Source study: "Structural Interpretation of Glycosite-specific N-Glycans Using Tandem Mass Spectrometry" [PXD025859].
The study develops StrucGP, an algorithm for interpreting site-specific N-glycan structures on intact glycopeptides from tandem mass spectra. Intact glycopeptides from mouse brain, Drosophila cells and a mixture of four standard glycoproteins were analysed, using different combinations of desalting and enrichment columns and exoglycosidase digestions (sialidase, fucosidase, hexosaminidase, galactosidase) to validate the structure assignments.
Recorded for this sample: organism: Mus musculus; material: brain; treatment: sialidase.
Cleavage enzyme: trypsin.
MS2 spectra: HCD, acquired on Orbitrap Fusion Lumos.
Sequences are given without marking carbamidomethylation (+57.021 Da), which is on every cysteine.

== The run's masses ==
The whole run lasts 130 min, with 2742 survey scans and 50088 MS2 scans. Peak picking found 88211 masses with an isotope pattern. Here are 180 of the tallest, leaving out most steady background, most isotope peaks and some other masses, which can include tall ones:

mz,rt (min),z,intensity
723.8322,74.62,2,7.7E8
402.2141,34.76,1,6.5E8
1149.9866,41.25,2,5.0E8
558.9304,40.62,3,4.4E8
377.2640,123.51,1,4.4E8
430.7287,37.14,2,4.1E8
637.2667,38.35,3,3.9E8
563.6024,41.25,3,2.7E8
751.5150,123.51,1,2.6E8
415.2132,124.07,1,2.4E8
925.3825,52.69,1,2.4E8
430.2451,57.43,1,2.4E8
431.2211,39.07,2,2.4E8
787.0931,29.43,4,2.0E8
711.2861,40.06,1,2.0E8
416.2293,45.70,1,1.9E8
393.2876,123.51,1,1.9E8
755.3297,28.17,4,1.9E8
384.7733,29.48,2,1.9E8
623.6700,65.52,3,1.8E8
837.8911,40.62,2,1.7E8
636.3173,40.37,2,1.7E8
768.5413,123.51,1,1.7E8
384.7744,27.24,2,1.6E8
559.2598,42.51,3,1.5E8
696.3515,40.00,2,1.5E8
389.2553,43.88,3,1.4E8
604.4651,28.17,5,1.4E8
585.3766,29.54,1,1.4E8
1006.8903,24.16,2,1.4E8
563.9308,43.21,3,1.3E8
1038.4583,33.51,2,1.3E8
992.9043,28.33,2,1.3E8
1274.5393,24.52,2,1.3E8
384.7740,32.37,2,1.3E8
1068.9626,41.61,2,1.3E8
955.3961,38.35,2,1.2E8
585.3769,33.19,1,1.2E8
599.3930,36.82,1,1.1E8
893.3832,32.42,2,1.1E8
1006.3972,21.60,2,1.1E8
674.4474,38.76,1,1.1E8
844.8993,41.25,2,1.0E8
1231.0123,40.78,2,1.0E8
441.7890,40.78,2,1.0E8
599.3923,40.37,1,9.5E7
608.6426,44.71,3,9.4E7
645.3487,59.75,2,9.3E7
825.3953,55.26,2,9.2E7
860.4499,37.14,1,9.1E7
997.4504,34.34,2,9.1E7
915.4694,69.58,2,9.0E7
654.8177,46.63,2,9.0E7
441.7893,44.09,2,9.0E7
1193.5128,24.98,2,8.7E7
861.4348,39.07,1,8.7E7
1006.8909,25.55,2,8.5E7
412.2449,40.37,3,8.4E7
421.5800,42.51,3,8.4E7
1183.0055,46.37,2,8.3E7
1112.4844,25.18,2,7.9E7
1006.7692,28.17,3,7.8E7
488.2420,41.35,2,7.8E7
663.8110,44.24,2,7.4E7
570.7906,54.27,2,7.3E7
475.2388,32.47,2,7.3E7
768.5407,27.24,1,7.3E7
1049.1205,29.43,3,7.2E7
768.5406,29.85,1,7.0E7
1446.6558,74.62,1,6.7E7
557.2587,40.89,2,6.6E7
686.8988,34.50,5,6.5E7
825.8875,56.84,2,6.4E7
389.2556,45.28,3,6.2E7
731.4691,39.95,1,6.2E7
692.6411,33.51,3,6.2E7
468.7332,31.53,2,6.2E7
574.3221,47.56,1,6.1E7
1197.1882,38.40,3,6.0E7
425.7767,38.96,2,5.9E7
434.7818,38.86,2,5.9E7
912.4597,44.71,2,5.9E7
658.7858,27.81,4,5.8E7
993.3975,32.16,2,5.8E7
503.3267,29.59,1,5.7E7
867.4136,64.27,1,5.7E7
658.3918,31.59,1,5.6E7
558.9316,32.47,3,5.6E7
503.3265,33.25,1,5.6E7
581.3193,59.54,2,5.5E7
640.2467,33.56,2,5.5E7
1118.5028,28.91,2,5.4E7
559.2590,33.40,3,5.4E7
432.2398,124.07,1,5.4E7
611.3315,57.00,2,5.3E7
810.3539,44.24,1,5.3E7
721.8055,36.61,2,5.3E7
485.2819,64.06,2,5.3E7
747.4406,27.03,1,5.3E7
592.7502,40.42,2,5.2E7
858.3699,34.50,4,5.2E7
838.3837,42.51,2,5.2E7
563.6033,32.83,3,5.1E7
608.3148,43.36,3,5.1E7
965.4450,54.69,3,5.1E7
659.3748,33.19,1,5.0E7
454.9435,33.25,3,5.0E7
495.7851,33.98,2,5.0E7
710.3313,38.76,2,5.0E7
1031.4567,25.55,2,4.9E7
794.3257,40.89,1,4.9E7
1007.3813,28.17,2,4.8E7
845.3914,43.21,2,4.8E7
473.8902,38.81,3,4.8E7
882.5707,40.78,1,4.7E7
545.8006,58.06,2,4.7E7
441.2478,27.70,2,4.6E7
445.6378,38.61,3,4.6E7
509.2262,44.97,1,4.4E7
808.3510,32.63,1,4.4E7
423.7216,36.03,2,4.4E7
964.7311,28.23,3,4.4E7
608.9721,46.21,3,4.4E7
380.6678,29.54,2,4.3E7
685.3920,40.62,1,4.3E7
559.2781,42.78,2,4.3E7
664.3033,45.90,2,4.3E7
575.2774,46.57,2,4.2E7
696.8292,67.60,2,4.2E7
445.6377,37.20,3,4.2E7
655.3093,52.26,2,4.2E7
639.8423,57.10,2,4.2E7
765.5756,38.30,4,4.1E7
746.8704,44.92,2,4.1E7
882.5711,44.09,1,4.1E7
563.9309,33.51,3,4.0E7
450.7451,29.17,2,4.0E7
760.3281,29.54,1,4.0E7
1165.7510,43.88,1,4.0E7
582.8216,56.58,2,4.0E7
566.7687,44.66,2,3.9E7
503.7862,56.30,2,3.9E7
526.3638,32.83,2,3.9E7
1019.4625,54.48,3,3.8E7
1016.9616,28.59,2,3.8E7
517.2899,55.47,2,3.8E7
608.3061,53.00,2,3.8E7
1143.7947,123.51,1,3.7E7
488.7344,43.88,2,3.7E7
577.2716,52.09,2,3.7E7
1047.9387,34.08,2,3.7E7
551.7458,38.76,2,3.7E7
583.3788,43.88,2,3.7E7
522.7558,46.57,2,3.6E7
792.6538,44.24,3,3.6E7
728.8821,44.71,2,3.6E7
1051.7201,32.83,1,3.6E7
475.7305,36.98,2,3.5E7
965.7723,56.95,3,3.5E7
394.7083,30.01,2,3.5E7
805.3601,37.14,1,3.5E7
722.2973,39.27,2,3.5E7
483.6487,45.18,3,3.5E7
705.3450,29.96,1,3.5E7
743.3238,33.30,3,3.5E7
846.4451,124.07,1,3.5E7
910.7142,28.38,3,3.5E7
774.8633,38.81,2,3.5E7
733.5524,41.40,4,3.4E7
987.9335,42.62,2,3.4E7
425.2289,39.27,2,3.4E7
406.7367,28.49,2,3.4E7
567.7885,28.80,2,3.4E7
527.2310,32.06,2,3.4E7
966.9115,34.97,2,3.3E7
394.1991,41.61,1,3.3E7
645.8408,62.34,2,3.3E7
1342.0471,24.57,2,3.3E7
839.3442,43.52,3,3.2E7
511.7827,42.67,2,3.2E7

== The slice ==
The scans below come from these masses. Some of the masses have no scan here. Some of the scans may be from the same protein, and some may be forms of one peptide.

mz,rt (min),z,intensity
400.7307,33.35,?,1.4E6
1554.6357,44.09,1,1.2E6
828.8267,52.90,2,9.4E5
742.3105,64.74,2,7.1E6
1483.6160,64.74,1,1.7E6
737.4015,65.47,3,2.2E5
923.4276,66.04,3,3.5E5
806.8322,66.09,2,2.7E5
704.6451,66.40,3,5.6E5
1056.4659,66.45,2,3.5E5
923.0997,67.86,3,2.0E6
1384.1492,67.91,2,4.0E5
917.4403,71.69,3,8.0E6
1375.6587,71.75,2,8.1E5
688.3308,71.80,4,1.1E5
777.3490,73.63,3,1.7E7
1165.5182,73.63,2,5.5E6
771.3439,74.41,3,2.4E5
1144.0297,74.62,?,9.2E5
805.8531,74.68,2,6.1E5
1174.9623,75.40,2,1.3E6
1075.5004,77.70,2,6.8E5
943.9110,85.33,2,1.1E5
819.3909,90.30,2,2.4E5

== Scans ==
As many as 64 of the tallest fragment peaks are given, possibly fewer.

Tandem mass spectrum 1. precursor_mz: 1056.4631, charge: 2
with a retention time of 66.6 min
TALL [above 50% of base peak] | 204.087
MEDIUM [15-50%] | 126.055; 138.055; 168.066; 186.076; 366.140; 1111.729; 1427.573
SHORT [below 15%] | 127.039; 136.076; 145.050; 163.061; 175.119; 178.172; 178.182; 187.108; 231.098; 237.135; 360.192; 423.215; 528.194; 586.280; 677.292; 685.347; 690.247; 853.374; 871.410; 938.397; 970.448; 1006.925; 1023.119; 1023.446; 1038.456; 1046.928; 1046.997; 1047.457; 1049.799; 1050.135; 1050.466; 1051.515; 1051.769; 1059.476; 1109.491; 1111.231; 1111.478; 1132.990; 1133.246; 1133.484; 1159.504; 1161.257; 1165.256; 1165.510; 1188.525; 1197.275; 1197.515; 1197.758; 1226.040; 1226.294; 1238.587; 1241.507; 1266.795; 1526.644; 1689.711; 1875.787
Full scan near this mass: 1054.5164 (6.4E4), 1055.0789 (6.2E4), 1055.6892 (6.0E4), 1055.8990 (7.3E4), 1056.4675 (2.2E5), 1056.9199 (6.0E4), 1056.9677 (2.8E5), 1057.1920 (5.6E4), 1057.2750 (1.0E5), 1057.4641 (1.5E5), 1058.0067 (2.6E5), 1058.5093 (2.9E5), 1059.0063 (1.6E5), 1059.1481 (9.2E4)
Ranked matches:
1. VHWYVGEGMEEGEFSEAR	0.99
Peak labels: 175.119 = y1 +R; 1241.507 = y11; 1427.573 = y13 +GE; 1526.644 = y14 +V; 1689.711 = y15 +Y; 1875.787 = y16 +W; 938.397 = y16++; 1006.925 = y17++ +H; 237.135 = b2 +VH; 423.215 = b3 +W; 586.280 = b4 +Y; 685.347 = b5 +V; 871.410 = b7 +GE; 1059.476 = b9 +GM; 1188.525 = b10 +E; 1047.457 = precursor-H2O++; 136.076 = immonium Y

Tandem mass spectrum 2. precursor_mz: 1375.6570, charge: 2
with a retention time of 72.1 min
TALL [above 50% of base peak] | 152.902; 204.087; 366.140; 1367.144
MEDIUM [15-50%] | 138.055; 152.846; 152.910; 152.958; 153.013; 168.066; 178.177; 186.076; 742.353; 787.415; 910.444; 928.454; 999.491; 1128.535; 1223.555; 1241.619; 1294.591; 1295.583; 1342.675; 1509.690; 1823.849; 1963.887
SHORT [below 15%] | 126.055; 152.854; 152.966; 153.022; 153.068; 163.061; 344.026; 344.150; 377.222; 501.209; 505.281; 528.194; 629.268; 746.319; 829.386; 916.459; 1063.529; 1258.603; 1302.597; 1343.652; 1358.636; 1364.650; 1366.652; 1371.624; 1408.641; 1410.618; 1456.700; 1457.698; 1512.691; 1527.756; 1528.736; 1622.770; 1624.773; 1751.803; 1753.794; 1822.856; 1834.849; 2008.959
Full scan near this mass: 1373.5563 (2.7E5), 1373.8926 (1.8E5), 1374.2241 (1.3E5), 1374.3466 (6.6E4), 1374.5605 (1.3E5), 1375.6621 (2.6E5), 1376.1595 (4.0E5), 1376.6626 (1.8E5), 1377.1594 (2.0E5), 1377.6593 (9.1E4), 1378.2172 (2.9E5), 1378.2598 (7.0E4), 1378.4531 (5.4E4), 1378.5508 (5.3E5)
Ranked matches:
1. AYHEQLSVAEITNACFEPANQMVK	0.99
Peak labels: 377.222 = y3 +MVK; 505.281 = y4 +Q; 787.415 = y7 +PAN; 916.459 = y8 +E; 1063.529 = y9 +F; 1223.555 = y10 +C; 1294.591 = y11 +A; 1408.641 = y12 +N; 1509.690 = y13 +T; 1622.770 = y14 +I; 1751.803 = y15 +E; 1822.856 = y16 +A; 2008.959 = y18 +SV; 1258.603 = y22++; 501.209 = b4; 629.268 = b5 +Q; 742.353 = b6 +L; 829.386 = b7 +S; 928.454 = b8 +V; 999.491 = b9 +A; 1128.535 = b10 +E; 1241.619 = b11 +I; 1342.675 = b12 +T; 1456.700 = b13 +N; 1527.756 = b14 +A; 1834.849 = b16 +CF; 1963.887 = b17 +E; 1302.597 = b23++; 910.444 = b8-H2O; 1366.652 = precursor-H2O++; 1367.144 = precursor-NH3++; 1823.849 = y16 iso1

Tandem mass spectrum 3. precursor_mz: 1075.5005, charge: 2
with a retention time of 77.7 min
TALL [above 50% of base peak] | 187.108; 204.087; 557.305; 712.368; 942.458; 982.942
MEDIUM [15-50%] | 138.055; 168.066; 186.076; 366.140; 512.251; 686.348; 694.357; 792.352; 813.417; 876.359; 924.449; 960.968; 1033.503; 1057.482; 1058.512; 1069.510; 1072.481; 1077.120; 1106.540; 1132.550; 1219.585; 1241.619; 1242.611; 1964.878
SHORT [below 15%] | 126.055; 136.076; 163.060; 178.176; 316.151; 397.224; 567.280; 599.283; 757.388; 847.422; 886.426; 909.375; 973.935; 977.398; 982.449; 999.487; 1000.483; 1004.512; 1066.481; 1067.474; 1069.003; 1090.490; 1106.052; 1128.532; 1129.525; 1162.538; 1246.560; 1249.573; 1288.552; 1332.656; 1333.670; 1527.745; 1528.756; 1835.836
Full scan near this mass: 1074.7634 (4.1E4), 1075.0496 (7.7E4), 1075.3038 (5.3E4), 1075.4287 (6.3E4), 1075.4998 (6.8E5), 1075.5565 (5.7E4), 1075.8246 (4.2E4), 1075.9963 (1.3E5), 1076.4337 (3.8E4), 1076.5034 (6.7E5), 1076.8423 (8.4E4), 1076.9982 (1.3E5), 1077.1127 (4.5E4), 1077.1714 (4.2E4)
Compared with scan 2, the neutral mass is about 600.31 Da lighter. The peaks in common include scan 2's b9, b10, b11 and b14. Shifted by that mass: that scan's y7 to 187.108 (y2 here), y8 to 316.151 (y3 here), y13 to 909.375 (y8 here).
Ranked matches:
1. AYHEQLSVAEITNACFEPA	0.85
Peak labels: 187.108 = y2 +PA; 316.151 = y3 +E; 909.375 = y8; 999.487 = b9; 1128.532 = b10 +E; 1241.619 = b11 +I; 1527.745 = b14 +TNA; 982.449 = b17++ +CFE; 973.935 = b17-NH3++; 136.076 = immonium Y; 1242.611 = b11 iso1; 1528.756 = b14 iso1

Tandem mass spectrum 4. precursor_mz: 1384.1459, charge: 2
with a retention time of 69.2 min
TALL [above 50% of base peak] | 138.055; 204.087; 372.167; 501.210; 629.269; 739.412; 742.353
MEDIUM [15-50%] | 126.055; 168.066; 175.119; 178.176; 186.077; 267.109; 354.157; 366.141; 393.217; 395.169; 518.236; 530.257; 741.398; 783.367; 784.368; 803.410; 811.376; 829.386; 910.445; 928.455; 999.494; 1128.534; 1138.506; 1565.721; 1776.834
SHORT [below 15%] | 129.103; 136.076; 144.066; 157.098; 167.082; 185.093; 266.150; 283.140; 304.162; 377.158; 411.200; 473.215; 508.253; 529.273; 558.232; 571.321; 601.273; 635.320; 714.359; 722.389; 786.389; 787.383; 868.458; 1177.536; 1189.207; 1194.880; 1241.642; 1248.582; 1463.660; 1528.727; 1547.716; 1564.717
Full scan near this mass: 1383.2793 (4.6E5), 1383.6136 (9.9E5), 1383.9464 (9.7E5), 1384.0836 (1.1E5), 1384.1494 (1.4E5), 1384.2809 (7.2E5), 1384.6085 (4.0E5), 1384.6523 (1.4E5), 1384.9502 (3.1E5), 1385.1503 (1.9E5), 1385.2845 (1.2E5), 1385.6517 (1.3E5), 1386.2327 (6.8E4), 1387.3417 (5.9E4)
Against scan 2, the neutral mass is about 16.98 Da heavier. Shared peaks include that scan's b4, b5, b6, b7, b8, b9 and b10.
Ranked matches:
1. AYHEQLSVAEITN(deam)ACFEPANQM(ox)VK	0.85
Peak labels: 393.217 = y3 +M(ox)VK; 635.320 = y5 +NQ; 803.410 = y7 +PA; 372.167 = b3 +AYH; 501.210 = b4 +E; 629.269 = b5 +Q; 742.353 = b6 +L; 829.386 = b7 +S; 928.455 = b8 +V; 999.494 = b9 +A; 1128.534 = b10 +E; 1528.727 = b14; 129.103 = y1-H2O; 571.321 = y5-CH4SO; 739.412 = y7-CH4SO; 786.389 = y7-NH3; 868.458 = y8-CH4SO; 354.157 = b3-H2O; 811.376 = b7-H2O; 910.445 = b8-H2O; 473.215 = a4; 601.273 = a5; 714.359 = a6; 283.140 = internal PAN; 377.158 = internal HEQ-H2O; 395.169 = internal HEQ; 411.200 = internal PANQ; 508.253 = internal HEQL; 558.232 = internal YHEQ; 136.076 = immonium Y

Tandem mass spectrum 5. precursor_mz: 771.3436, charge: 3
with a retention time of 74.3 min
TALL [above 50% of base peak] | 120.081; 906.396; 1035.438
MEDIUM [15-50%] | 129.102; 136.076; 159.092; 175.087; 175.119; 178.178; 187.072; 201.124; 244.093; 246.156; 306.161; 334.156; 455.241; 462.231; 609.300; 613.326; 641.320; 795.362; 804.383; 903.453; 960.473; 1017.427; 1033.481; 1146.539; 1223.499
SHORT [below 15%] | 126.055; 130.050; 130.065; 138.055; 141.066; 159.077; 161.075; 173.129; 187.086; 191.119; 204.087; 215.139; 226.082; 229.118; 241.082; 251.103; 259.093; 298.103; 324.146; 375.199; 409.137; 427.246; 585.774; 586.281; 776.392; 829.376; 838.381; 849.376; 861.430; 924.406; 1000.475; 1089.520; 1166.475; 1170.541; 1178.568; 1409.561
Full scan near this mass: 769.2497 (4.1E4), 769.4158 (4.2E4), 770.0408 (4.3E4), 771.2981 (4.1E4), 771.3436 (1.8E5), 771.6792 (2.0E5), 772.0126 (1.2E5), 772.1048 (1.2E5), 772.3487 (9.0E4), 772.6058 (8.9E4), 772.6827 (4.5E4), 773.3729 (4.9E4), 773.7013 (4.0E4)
Ranked matches:
1. AFVHWYVGEGMEE(-h2o)GEFSEAR	0.50
2. AFVHWYVGEGME(-h2o)EGEFSEAR	0.40
These differ only in where the modification sits.
Peak labels for the first candidate: 175.119 = y1 +R; 246.156 = y2 +A; 375.199 = y3 +E; 462.231 = y4 +S; 609.300 = y5 +F; 795.362 = y7 +GE; 906.396 = y8 +E(-h2o); 1035.438 = y9 +E; 1166.475 = y10 +M; 1223.499 = y11 +G; 1409.561 = y13 +GE; 455.241 = b4; 641.320 = b5 +W; 804.383 = b6 +Y; 903.453 = b7 +V; 960.473 = b8 +G; 1089.520 = b9 +E; 1146.539 = b10 +G; 1017.427 = y9-H2O; 191.119 = a2; 427.246 = a4; 613.326 = a5; 776.392 = a6; 159.077 = internal GE-CO; 187.072 = internal GE; 226.082 = internal GEG-H2O; 241.082 = internal EE(-h2o); 244.093 = internal GEG; 298.103 = internal EE(-h2o)G; 324.146 = internal HW; 586.281 = internal VHWY; 120.081 = immonium F; 136.076 = immonium Y; 159.092 = immonium W

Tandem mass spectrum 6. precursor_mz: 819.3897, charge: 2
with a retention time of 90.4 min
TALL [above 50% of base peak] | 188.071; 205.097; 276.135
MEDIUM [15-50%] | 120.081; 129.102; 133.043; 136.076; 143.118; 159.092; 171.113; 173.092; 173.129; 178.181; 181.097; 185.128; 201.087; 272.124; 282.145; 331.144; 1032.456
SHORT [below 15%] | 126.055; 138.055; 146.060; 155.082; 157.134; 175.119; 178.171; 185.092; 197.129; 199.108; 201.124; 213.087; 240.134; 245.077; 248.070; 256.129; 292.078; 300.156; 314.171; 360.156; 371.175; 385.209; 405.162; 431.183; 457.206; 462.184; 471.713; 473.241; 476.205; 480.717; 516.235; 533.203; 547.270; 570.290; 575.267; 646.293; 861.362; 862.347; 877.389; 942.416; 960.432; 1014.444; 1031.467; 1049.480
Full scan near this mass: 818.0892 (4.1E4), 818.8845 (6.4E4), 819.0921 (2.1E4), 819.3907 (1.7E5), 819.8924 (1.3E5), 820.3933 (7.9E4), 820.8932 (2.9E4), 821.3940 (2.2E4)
Ranked matches:
1. AVCMLSNTTAIAEAW	0.99
Peak labels: 205.097 = y1 +W; 276.135 = y2 +A; 171.113 = b2 +AV; 331.144 = b3 +C; 462.184 = b4 +M; 575.267 = b5 +L; 877.389 = b8 +SNT; 1049.480 = b10 +TA; 960.432 = b9-H2O; 1031.467 = b10-H2O; 1032.456 = b10-NH3; 143.118 = a2; 547.270 = a5; 272.124 = internal AEA; 314.171 = internal IAE; 385.209 = internal AIAE; 405.162 = internal CML; 133.043 = immonium C(cam); 159.092 = immonium W

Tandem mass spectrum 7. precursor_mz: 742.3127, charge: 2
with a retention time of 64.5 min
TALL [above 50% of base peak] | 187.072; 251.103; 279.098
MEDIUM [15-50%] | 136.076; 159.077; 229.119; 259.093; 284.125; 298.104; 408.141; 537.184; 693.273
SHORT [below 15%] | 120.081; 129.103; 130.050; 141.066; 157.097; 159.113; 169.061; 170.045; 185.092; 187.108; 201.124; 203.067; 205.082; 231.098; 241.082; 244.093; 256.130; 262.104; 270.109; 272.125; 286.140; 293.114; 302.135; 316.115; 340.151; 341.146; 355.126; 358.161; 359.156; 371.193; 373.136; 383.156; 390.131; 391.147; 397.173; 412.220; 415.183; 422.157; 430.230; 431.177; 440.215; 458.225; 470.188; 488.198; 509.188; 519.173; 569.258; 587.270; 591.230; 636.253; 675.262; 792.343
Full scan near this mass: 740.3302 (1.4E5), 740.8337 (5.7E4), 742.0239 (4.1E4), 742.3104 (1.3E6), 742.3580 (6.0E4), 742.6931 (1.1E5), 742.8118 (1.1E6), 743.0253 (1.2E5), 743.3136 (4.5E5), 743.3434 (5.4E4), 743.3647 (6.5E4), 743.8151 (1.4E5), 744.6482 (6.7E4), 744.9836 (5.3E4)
Ranked matches:
1. DYEEVGVDSVEGEG	0.99
Peak labels: 205.082 = y2 +EG; 262.104 = y3 +G; 391.147 = y4 +E; 279.098 = b2 +DY; 408.141 = b3 +E; 537.184 = b4 +E; 636.253 = b5 +V; 693.273 = b6 +G; 792.343 = b7 +V; 187.072 = y2-H2O; 244.093 = y3-H2O; 373.136 = y4-H2O; 390.131 = b3-H2O; 519.173 = b4-H2O; 675.262 = b6-H2O; 251.103 = a2; 509.188 = a4; 129.103 = internal VG-CO; 157.097 = internal VG; 159.113 = internal SV-CO; 187.108 = internal SV; 201.124 = internal EV-CO; 203.067 = internal DS; 229.119 = internal EV; 231.098 = internal EE-CO; 241.082 = internal EE-H2O; 259.093 = internal EE; 272.125 = internal GVD; 284.125 = internal VDS-H2O; 286.140 = internal EVG; 293.114 = internal YE; 298.104 = internal EGE-H2O; 302.135 = internal VDS; 316.115 = internal EGE; 340.151 = internal EEV-H2O; 358.161 = internal EEV; 359.156 = internal GVDS; 371.193 = internal VGVD; 415.183 = internal EEVG; 422.157 = internal YEE; 431.177 = internal DSVE; 136.076 = immonium Y

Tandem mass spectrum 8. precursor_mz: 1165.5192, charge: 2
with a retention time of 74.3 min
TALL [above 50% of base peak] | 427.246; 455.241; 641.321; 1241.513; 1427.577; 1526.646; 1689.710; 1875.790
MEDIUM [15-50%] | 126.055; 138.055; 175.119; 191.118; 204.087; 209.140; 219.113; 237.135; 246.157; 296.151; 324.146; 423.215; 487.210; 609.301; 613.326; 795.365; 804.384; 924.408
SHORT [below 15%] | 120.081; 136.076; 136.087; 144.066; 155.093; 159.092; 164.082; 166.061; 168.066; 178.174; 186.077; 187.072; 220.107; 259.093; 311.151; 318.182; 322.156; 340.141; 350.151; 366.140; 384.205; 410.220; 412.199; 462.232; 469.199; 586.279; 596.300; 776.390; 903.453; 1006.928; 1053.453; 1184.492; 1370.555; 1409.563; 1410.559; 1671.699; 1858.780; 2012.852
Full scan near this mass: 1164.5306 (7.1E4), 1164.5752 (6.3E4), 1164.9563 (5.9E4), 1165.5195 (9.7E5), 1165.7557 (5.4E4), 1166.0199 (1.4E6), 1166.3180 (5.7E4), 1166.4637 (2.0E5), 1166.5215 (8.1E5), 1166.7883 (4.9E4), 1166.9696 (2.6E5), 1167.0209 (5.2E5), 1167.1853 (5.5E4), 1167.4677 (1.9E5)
Against scan 1, the neutral mass is about 218.11 Da heavier. Recurring here: scan 1's y1, y11, y13, y14, y15, y16 and y17++. Shifted by that mass: scan 1's b2 to 455.241 (b4 here), b3 to 641.321 (b5 here), b4 to 804.384 (b6 here), b5 to 903.453 (b7 here).
Ranked matches:
1. AFVHWYVGEGMEEGEFSEAR	0.99
Peak labels: 175.119 = y1 +R; 246.157 = y2 +A; 462.232 = y4 +SE; 609.301 = y5 +F; 795.365 = y7 +GE; 924.408 = y8 +E; 1053.453 = y9 +E; 1184.492 = y10 +M; 1241.513 = y11 +G; 1370.555 = y12 +E; 1427.577 = y13 +G; 1526.646 = y14 +V; 1689.710 = y15 +Y; 1875.790 = y16 +W; 2012.852 = y17 +H; 1006.928 = y17++; 219.113 = b2 +AF; 318.182 = b3 +V; 455.241 = b4 +H; 641.321 = b5 +W; 804.384 = b6 +Y; 903.453 = b7 +V; 1409.563 = y13-H2O; 1410.559 = y13-NH3; 1671.699 = y15-H2O; 191.118 = a2; 427.246 = a4; 613.326 = a5; 776.390 = a6; 187.072 = internal GE; 209.140 = internal VH-CO; 237.135 = internal VH; 259.093 = internal EE; 296.151 = internal HW-CO; 322.156 = internal WY-CO; 324.146 = internal HW; 350.151 = internal WY; 384.205 = internal FVH; 423.215 = internal VHW; 487.210 = internal HWY; 586.279 = internal VHWY; 120.081 = immonium F; 136.076 = immonium Y; 159.092 = immonium W

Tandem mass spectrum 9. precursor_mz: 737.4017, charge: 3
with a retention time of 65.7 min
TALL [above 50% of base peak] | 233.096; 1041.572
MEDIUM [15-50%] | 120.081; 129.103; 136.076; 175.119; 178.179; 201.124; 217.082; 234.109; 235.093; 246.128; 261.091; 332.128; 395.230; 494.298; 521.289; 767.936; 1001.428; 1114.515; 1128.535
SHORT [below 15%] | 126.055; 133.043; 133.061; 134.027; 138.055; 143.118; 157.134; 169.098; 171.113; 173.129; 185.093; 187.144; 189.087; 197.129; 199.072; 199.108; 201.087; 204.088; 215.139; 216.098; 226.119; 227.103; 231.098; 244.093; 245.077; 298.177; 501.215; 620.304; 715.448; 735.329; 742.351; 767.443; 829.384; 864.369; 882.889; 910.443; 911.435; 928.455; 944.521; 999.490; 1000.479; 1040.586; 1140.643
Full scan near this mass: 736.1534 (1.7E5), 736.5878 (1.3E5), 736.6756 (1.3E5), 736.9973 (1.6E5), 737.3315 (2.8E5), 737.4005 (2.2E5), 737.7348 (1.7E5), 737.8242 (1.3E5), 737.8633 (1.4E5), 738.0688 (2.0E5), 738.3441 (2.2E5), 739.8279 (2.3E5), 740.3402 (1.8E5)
Ranked matches:
1. VGIN(deam)YQPPTVVPGGDLAKVQ(deam)R	0.45
2. VGINYQ(deam)PPTVVPGGDLAKVQ(deam)R	0.40
These differ only in where the modification sits.
Peak labels for the first candidate: 175.119 = y1 +R; 715.448 = y6; 944.521 = y9 +GGD; 1041.572 = y10 +P; 521.289 = y10++; 1140.643 = y11 +V; 767.936 = y15++; 129.103 = a2; 298.177 = internal PTV; 395.230 = internal PPTV; 494.298 = internal PPTVV; 136.076 = immonium Y

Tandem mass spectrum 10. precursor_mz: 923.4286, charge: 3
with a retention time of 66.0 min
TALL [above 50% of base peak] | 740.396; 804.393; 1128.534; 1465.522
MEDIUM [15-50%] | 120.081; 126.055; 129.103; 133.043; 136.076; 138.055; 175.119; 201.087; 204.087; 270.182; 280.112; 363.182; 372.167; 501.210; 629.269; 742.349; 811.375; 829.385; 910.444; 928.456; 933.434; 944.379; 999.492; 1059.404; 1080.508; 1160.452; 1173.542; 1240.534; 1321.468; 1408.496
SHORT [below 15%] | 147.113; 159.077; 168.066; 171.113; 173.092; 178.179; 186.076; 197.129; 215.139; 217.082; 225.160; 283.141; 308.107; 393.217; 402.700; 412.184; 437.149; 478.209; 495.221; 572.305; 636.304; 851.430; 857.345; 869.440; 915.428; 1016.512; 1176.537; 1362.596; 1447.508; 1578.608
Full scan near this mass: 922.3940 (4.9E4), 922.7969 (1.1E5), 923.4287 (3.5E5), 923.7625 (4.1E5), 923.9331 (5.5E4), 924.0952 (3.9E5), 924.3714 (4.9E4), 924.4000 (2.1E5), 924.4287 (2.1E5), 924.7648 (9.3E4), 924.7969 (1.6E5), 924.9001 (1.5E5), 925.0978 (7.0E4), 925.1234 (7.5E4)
Compared with scan 4, the neutral mass is about 0.99 Da heavier. Recurring here: scan 4's b4, b5, b6, b7, b8, b9, b10 and y3. Shifted by that mass: scan 4's y5 to 636.304, y7 to 804.393.
Ranked matches:
1. AYHEQLSVAEITN(deam)ACFEPANQ(deam)M(ox)VK	0.50
2. AYHEQLSVAEITN(deam)ACFEPAN(deam)QM(ox)VK	0.35
3. AYHEQLSVAEITNACFEPANQ(deam)M(ox)VK at M+1	0.10
Peak labels for the first candidate: 147.113 = y1 +K; 393.217 = y3 +M(ox)V; 636.304 = y5 +NQ(deam); 804.393 = y7 +PA; 402.700 = y7++; 933.434 = y8 +E; 1080.508 = y9 +F; 1240.534 = y10 +C; 372.167 = b3 +AYH; 501.210 = b4 +E; 629.269 = b5 +Q; 742.349 = b6 +L; 829.385 = b7 +S; 928.456 = b8 +V; 999.492 = b9 +A; 1128.534 = b10 +E; 129.103 = y1-H2O; 572.305 = y5-CH4SO; 740.396 = y7-CH4SO; 869.440 = y8-CH4SO; 915.428 = y8-H2O; 1016.512 = y9-CH4SO; 1176.537 = y10-CH4SO; 1362.596 = y12-CH4SO; 811.375 = b7-H2O; 910.444 = b8-H2O; 171.113 = internal VA; 173.092 = internal AE-CO; 197.129 = internal IT-H2O; 201.087 = internal AE; 215.139 = internal IT; 217.082 = internal TN(deam); 280.112 = internal CF-CO; 283.141 = internal PAN; 308.107 = internal CF; 412.184 = internal EPAN; 437.149 = internal CFE; 120.081 = immonium F; 133.043 = immonium C(cam); 136.076 = immonium Y

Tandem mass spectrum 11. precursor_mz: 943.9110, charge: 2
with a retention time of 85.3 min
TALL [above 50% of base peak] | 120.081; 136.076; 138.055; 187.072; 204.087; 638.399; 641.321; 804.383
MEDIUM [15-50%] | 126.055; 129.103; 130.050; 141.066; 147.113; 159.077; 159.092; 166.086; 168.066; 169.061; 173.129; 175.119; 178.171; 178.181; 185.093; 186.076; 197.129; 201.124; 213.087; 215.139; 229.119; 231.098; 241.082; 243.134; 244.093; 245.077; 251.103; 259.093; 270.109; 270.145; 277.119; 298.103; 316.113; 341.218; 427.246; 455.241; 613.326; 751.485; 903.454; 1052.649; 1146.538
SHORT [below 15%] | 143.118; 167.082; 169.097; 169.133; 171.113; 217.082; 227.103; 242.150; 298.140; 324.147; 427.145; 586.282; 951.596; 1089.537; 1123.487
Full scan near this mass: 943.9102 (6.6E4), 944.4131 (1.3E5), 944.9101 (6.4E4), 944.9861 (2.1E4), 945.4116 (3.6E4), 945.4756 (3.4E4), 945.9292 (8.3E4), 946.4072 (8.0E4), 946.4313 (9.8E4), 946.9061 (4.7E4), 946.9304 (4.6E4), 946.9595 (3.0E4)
Compared with scan 8, the neutral mass is about 443.22 Da lighter. The peaks in common include that scan's b4, b5, b6 and b7. Shifted by that mass: that scan's y5 to 166.086 (y1 here).
Ranked matches:
1. AFVHWYVGEGMEEGEF	0.90
Peak labels: 166.086 = y1 +F; 455.241 = b4; 641.321 = b5 +W; 804.383 = b6 +Y; 903.454 = b7 +V; 1146.538 = b10 +GEG; 277.119 = y2-H2O; 427.246 = a4; 613.326 = a5; 244.093 = internal GEG; 298.103 = internal EEG-H2O; 316.113 = internal EEG; 586.282 = internal VHWY; 120.081 = immonium F; 136.076 = immonium Y; 159.092 = immonium W

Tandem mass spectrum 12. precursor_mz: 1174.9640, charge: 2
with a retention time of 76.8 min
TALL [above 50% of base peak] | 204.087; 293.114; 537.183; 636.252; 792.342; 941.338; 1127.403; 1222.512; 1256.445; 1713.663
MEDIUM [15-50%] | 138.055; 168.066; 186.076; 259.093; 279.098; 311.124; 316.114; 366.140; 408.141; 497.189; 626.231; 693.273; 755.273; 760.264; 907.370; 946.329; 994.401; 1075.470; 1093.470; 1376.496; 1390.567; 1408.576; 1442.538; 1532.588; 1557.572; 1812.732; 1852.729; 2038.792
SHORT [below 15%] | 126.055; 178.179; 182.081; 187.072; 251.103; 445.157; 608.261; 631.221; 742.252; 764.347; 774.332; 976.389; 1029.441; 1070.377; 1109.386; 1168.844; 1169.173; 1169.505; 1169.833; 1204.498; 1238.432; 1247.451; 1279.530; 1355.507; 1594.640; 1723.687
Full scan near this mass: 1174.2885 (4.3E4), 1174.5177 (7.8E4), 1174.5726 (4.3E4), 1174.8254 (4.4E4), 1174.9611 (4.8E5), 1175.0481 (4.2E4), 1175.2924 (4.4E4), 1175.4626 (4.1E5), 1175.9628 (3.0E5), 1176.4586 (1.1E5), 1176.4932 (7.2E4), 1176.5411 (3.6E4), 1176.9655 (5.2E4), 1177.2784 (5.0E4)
Relative to scan 7, this peptide measures about 865.30 Da heavier. Recurring here: scan 7's b2, b3, b4, b5, b6 and b7. Moved by the same mass: that scan's y2 to 1070.377 (y9 here), y3 to 1127.403 (y10 here), y4 to 1256.445 (y11 here).
Ranked matches:
1. DYEEVGVDSVEGEGEEEGEEY	0.99
Peak labels: 182.081 = y1 +Y; 311.124 = y2 +E; 497.189 = y4 +GE; 626.231 = y5 +E; 755.273 = y6 +E; 941.338 = y8 +GE; 1070.377 = y9 +E; 1127.403 = y10 +G; 1256.445 = y11 +E; 1355.507 = y12 +V; 1442.538 = y13 +S; 1557.572 = y14 +D; 1713.663 = y16 +GV; 1812.732 = y17 +V; 279.098 = b2 +DY; 408.141 = b3 +E; 537.183 = b4 +E; 636.252 = b5 +V; 693.273 = b6 +G; 792.342 = b7 +V; 907.370 = b8 +D; 994.401 = b9 +S; 1093.470 = b10 +V; 1222.512 = b11 +E; 1279.530 = b12 +G; 1408.576 = b13 +E; 1594.640 = b15 +GE; 1723.687 = b16 +E; 1852.729 = b17 +E; 2038.792 = b19 +GE; 293.114 = y2-H2O; 1109.386 = y10-H2O; 1238.432 = y11-H2O; 774.332 = b7-H2O; 976.389 = b9-H2O; 1204.498 = b11-H2O; 1390.567 = b13-H2O; 251.103 = a2; 608.261 = a5; 764.347 = a7; 187.072 = internal EG; 259.093 = internal EE; 316.114 = internal EGE; 445.157 = internal EGEE

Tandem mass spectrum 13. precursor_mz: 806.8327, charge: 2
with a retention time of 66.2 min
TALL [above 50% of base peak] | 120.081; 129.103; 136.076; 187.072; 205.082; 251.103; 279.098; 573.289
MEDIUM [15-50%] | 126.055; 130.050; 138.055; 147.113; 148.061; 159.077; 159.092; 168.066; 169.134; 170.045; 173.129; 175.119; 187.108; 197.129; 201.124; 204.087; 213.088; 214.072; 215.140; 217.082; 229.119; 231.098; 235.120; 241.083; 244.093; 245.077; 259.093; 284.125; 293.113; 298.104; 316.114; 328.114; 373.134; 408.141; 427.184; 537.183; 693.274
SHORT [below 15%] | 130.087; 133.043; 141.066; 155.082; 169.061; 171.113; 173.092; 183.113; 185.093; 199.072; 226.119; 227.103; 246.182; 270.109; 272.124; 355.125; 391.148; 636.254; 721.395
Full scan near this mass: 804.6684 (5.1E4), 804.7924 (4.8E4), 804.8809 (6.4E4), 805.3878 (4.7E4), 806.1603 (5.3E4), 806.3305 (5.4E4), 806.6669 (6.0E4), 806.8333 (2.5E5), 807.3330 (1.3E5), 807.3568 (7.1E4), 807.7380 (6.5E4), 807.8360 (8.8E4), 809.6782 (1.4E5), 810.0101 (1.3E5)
Relative to scan 7, the neutral mass is about 129.04 Da heavier. Recurring here: scan 7's b2, b3, b4, b5 and b6. Moved by the same mass: that scan's y3 to 391.148 (y4 here).
Ranked matches:
1. DYEEVGVDSVEGEGE	0.99
Peak labels: 148.061 = y1 +E; 205.082 = y2 +G; 391.148 = y4 +GE; 279.098 = b2 +DY; 408.141 = b3 +E; 537.183 = b4 +E; 636.254 = b5 +V; 693.274 = b6 +G; 130.050 = y1-H2O; 187.072 = y2-H2O; 316.114 = y3-H2O; 373.134 = y4-H2O; 251.103 = a2; 244.093 = internal GEG; 272.124 = internal GVD; 136.076 = immonium Y

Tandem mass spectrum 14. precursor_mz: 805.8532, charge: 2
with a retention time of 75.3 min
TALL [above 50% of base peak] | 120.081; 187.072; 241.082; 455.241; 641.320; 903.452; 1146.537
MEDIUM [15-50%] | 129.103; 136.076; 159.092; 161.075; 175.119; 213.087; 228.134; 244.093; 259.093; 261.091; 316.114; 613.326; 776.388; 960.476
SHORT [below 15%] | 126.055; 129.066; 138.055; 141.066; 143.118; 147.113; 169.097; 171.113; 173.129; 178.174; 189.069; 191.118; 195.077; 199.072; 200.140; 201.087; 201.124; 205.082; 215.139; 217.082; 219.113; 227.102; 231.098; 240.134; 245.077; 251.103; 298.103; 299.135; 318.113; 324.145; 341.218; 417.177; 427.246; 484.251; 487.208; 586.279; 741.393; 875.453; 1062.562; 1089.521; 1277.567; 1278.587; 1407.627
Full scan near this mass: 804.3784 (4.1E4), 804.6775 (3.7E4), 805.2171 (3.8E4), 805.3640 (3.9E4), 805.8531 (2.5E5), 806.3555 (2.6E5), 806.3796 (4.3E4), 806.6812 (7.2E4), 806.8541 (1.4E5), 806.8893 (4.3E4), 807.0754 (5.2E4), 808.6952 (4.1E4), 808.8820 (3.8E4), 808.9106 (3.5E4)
Relative to scan 11, this peptide measures about 276.12 Da lighter. Shared peaks include scan 11's b4, b5, b7 and b10.
Ranked matches:
1. AFVHWYVGEGMEEG	0.99
Peak labels: 205.082 = y2 +EG; 219.113 = b2 +AF; 455.241 = b4 +VH; 641.320 = b5 +W; 903.452 = b7 +YV; 960.476 = b8 +G; 1089.521 = b9 +E; 1146.537 = b10 +G; 1277.567 = b11 +M; 187.072 = y2-H2O; 316.114 = y3-H2O; 191.118 = a2; 427.246 = a4; 613.326 = a5; 875.453 = a7; 161.075 = internal GM-CO; 189.069 = internal GM; 231.098 = internal EE-CO; 241.082 = internal EE-H2O; 244.093 = internal GEG; 259.093 = internal EE; 261.091 = internal ME; 318.113 = internal EGM; 324.145 = internal HW; 487.208 = internal HWY; 586.279 = internal VHWY; 120.081 = immonium F; 136.076 = immonium Y; 159.092 = immonium W

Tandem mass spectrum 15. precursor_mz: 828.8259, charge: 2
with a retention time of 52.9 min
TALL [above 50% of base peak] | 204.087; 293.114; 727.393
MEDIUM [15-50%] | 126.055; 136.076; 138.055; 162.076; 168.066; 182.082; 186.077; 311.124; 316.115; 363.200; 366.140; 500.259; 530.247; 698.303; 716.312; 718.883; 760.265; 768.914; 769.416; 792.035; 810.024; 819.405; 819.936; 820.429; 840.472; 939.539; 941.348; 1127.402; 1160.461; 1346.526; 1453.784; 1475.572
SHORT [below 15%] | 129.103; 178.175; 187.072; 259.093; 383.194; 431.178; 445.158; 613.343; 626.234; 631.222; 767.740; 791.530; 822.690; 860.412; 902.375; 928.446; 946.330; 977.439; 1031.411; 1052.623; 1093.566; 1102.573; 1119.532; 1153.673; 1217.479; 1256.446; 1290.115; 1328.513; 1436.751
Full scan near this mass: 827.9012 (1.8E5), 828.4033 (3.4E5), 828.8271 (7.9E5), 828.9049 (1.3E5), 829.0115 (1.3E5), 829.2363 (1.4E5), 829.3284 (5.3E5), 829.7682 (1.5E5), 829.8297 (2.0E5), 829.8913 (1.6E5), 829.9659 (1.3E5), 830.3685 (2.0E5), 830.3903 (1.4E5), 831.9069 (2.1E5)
Relative to scan 12, the neutral mass is about 692.28 Da lighter. Shared peaks include scan 12's y1, y2, y5, y10 and y11. Shifted by that mass: that scan's b11 to 530.247 (b5 here), b13 to 716.312 (b7 here), b15 to 902.375 (b9 here), b16 to 1031.411 (b10 here), b17 to 1160.461 (b11 here).
Ranked matches:
1. VDSVEGEGEEEGEEY	0.99
Peak labels: 182.082 = y1 +Y; 311.124 = y2 +E; 626.234 = y5 +EGE; 1127.402 = y10; 1256.446 = y11 +E; 530.247 = b5; 716.312 = b7 +GE; 902.375 = b9 +GE; 1031.411 = b10 +E; 1160.461 = b11 +E; 1217.479 = b12 +G; 1346.526 = b13 +E; 1475.572 = b14 +E; 293.114 = y2-H2O; 383.194 = b4-H2O; 698.303 = b7-H2O; 1328.513 = b13-H2O; 316.115 = internal EGE; 431.178 = internal DSVE; 445.158 = internal EGEE; 136.076 = immonium Y

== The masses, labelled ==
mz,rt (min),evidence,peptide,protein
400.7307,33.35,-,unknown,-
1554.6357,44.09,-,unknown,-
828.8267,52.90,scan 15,VDSVEGEGEEEGEEY,Tuba1a (or a close relative)
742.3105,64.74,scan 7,DYEEVGVDSVEGEG,Tuba1a (or a close relative)
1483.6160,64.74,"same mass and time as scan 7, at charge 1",DYEEVGVDSVEGEG,Tuba1a (or a close relative)
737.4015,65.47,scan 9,VGIN(deam)YQPPTVVPGGDLAKVQ(deam)R (site uncertain),Tuba1a (or a close relative)
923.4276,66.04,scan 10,AYHEQLSVAEITN(deam)ACFEPANQ(deam)M(ox)VK (modification uncertain),Tuba1a (or a close relative)
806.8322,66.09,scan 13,DYEEVGVDSVEGEGE,Tuba1a (or a close relative)
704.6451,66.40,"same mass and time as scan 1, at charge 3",VHWYVGEGMEEGEFSEAR,Tuba1a (or a close relative)
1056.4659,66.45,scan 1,VHWYVGEGMEEGEFSEAR,Tuba1a (or a close relative)
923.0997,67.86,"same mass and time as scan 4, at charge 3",AYHEQLSVAEITN(deam)ACFEPANQM(ox)VK,Tuba1a (or a close relative)
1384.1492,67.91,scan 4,AYHEQLSVAEITN(deam)ACFEPANQM(ox)VK,Tuba1a (or a close relative)
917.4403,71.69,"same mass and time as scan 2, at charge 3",AYHEQLSVAEITNACFEPANQMVK,Tuba1a (or a close relative)
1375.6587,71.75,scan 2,AYHEQLSVAEITNACFEPANQMVK,Tuba1a (or a close relative)
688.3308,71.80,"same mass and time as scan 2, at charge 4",AYHEQLSVAEITNACFEPANQMVK,Tuba1a (or a close relative)
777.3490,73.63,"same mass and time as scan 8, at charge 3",AFVHWYVGEGMEEGEFSEAR,Tuba1a (or a close relative)
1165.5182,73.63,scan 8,AFVHWYVGEGMEEGEFSEAR,Tuba1a (or a close relative)
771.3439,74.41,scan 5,AFVHWYVGEGMEE(-h2o)GEFSEAR (site uncertain),Tuba1a (or a close relative)
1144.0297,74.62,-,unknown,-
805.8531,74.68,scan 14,AFVHWYVGEGMEEG,Tuba1a (or a close relative)
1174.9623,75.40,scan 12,DYEEVGVDSVEGEGEEEGEEY,Tuba1a (or a close relative)
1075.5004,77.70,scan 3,AYHEQLSVAEITNACFEPA,Tuba1a (or a close relative)
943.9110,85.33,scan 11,AFVHWYVGEGMEEGEF,Tuba1a (or a close relative)
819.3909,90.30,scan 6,AVCMLSNTTAIAEAW,Tuba1a (or a close relative)

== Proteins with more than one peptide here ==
- Scans 1, 2, 3, 4, 5, 6, 7, 8, 9, 10, 11, 12, 13, 14 and 15: 12 peptides of Tubulin alpha-1A chain (Tuba1a, P68369). These scans cover residues 281-304, 353-388, 403-422 and 431-451 of its 451 residues. Each could also come from a close relative.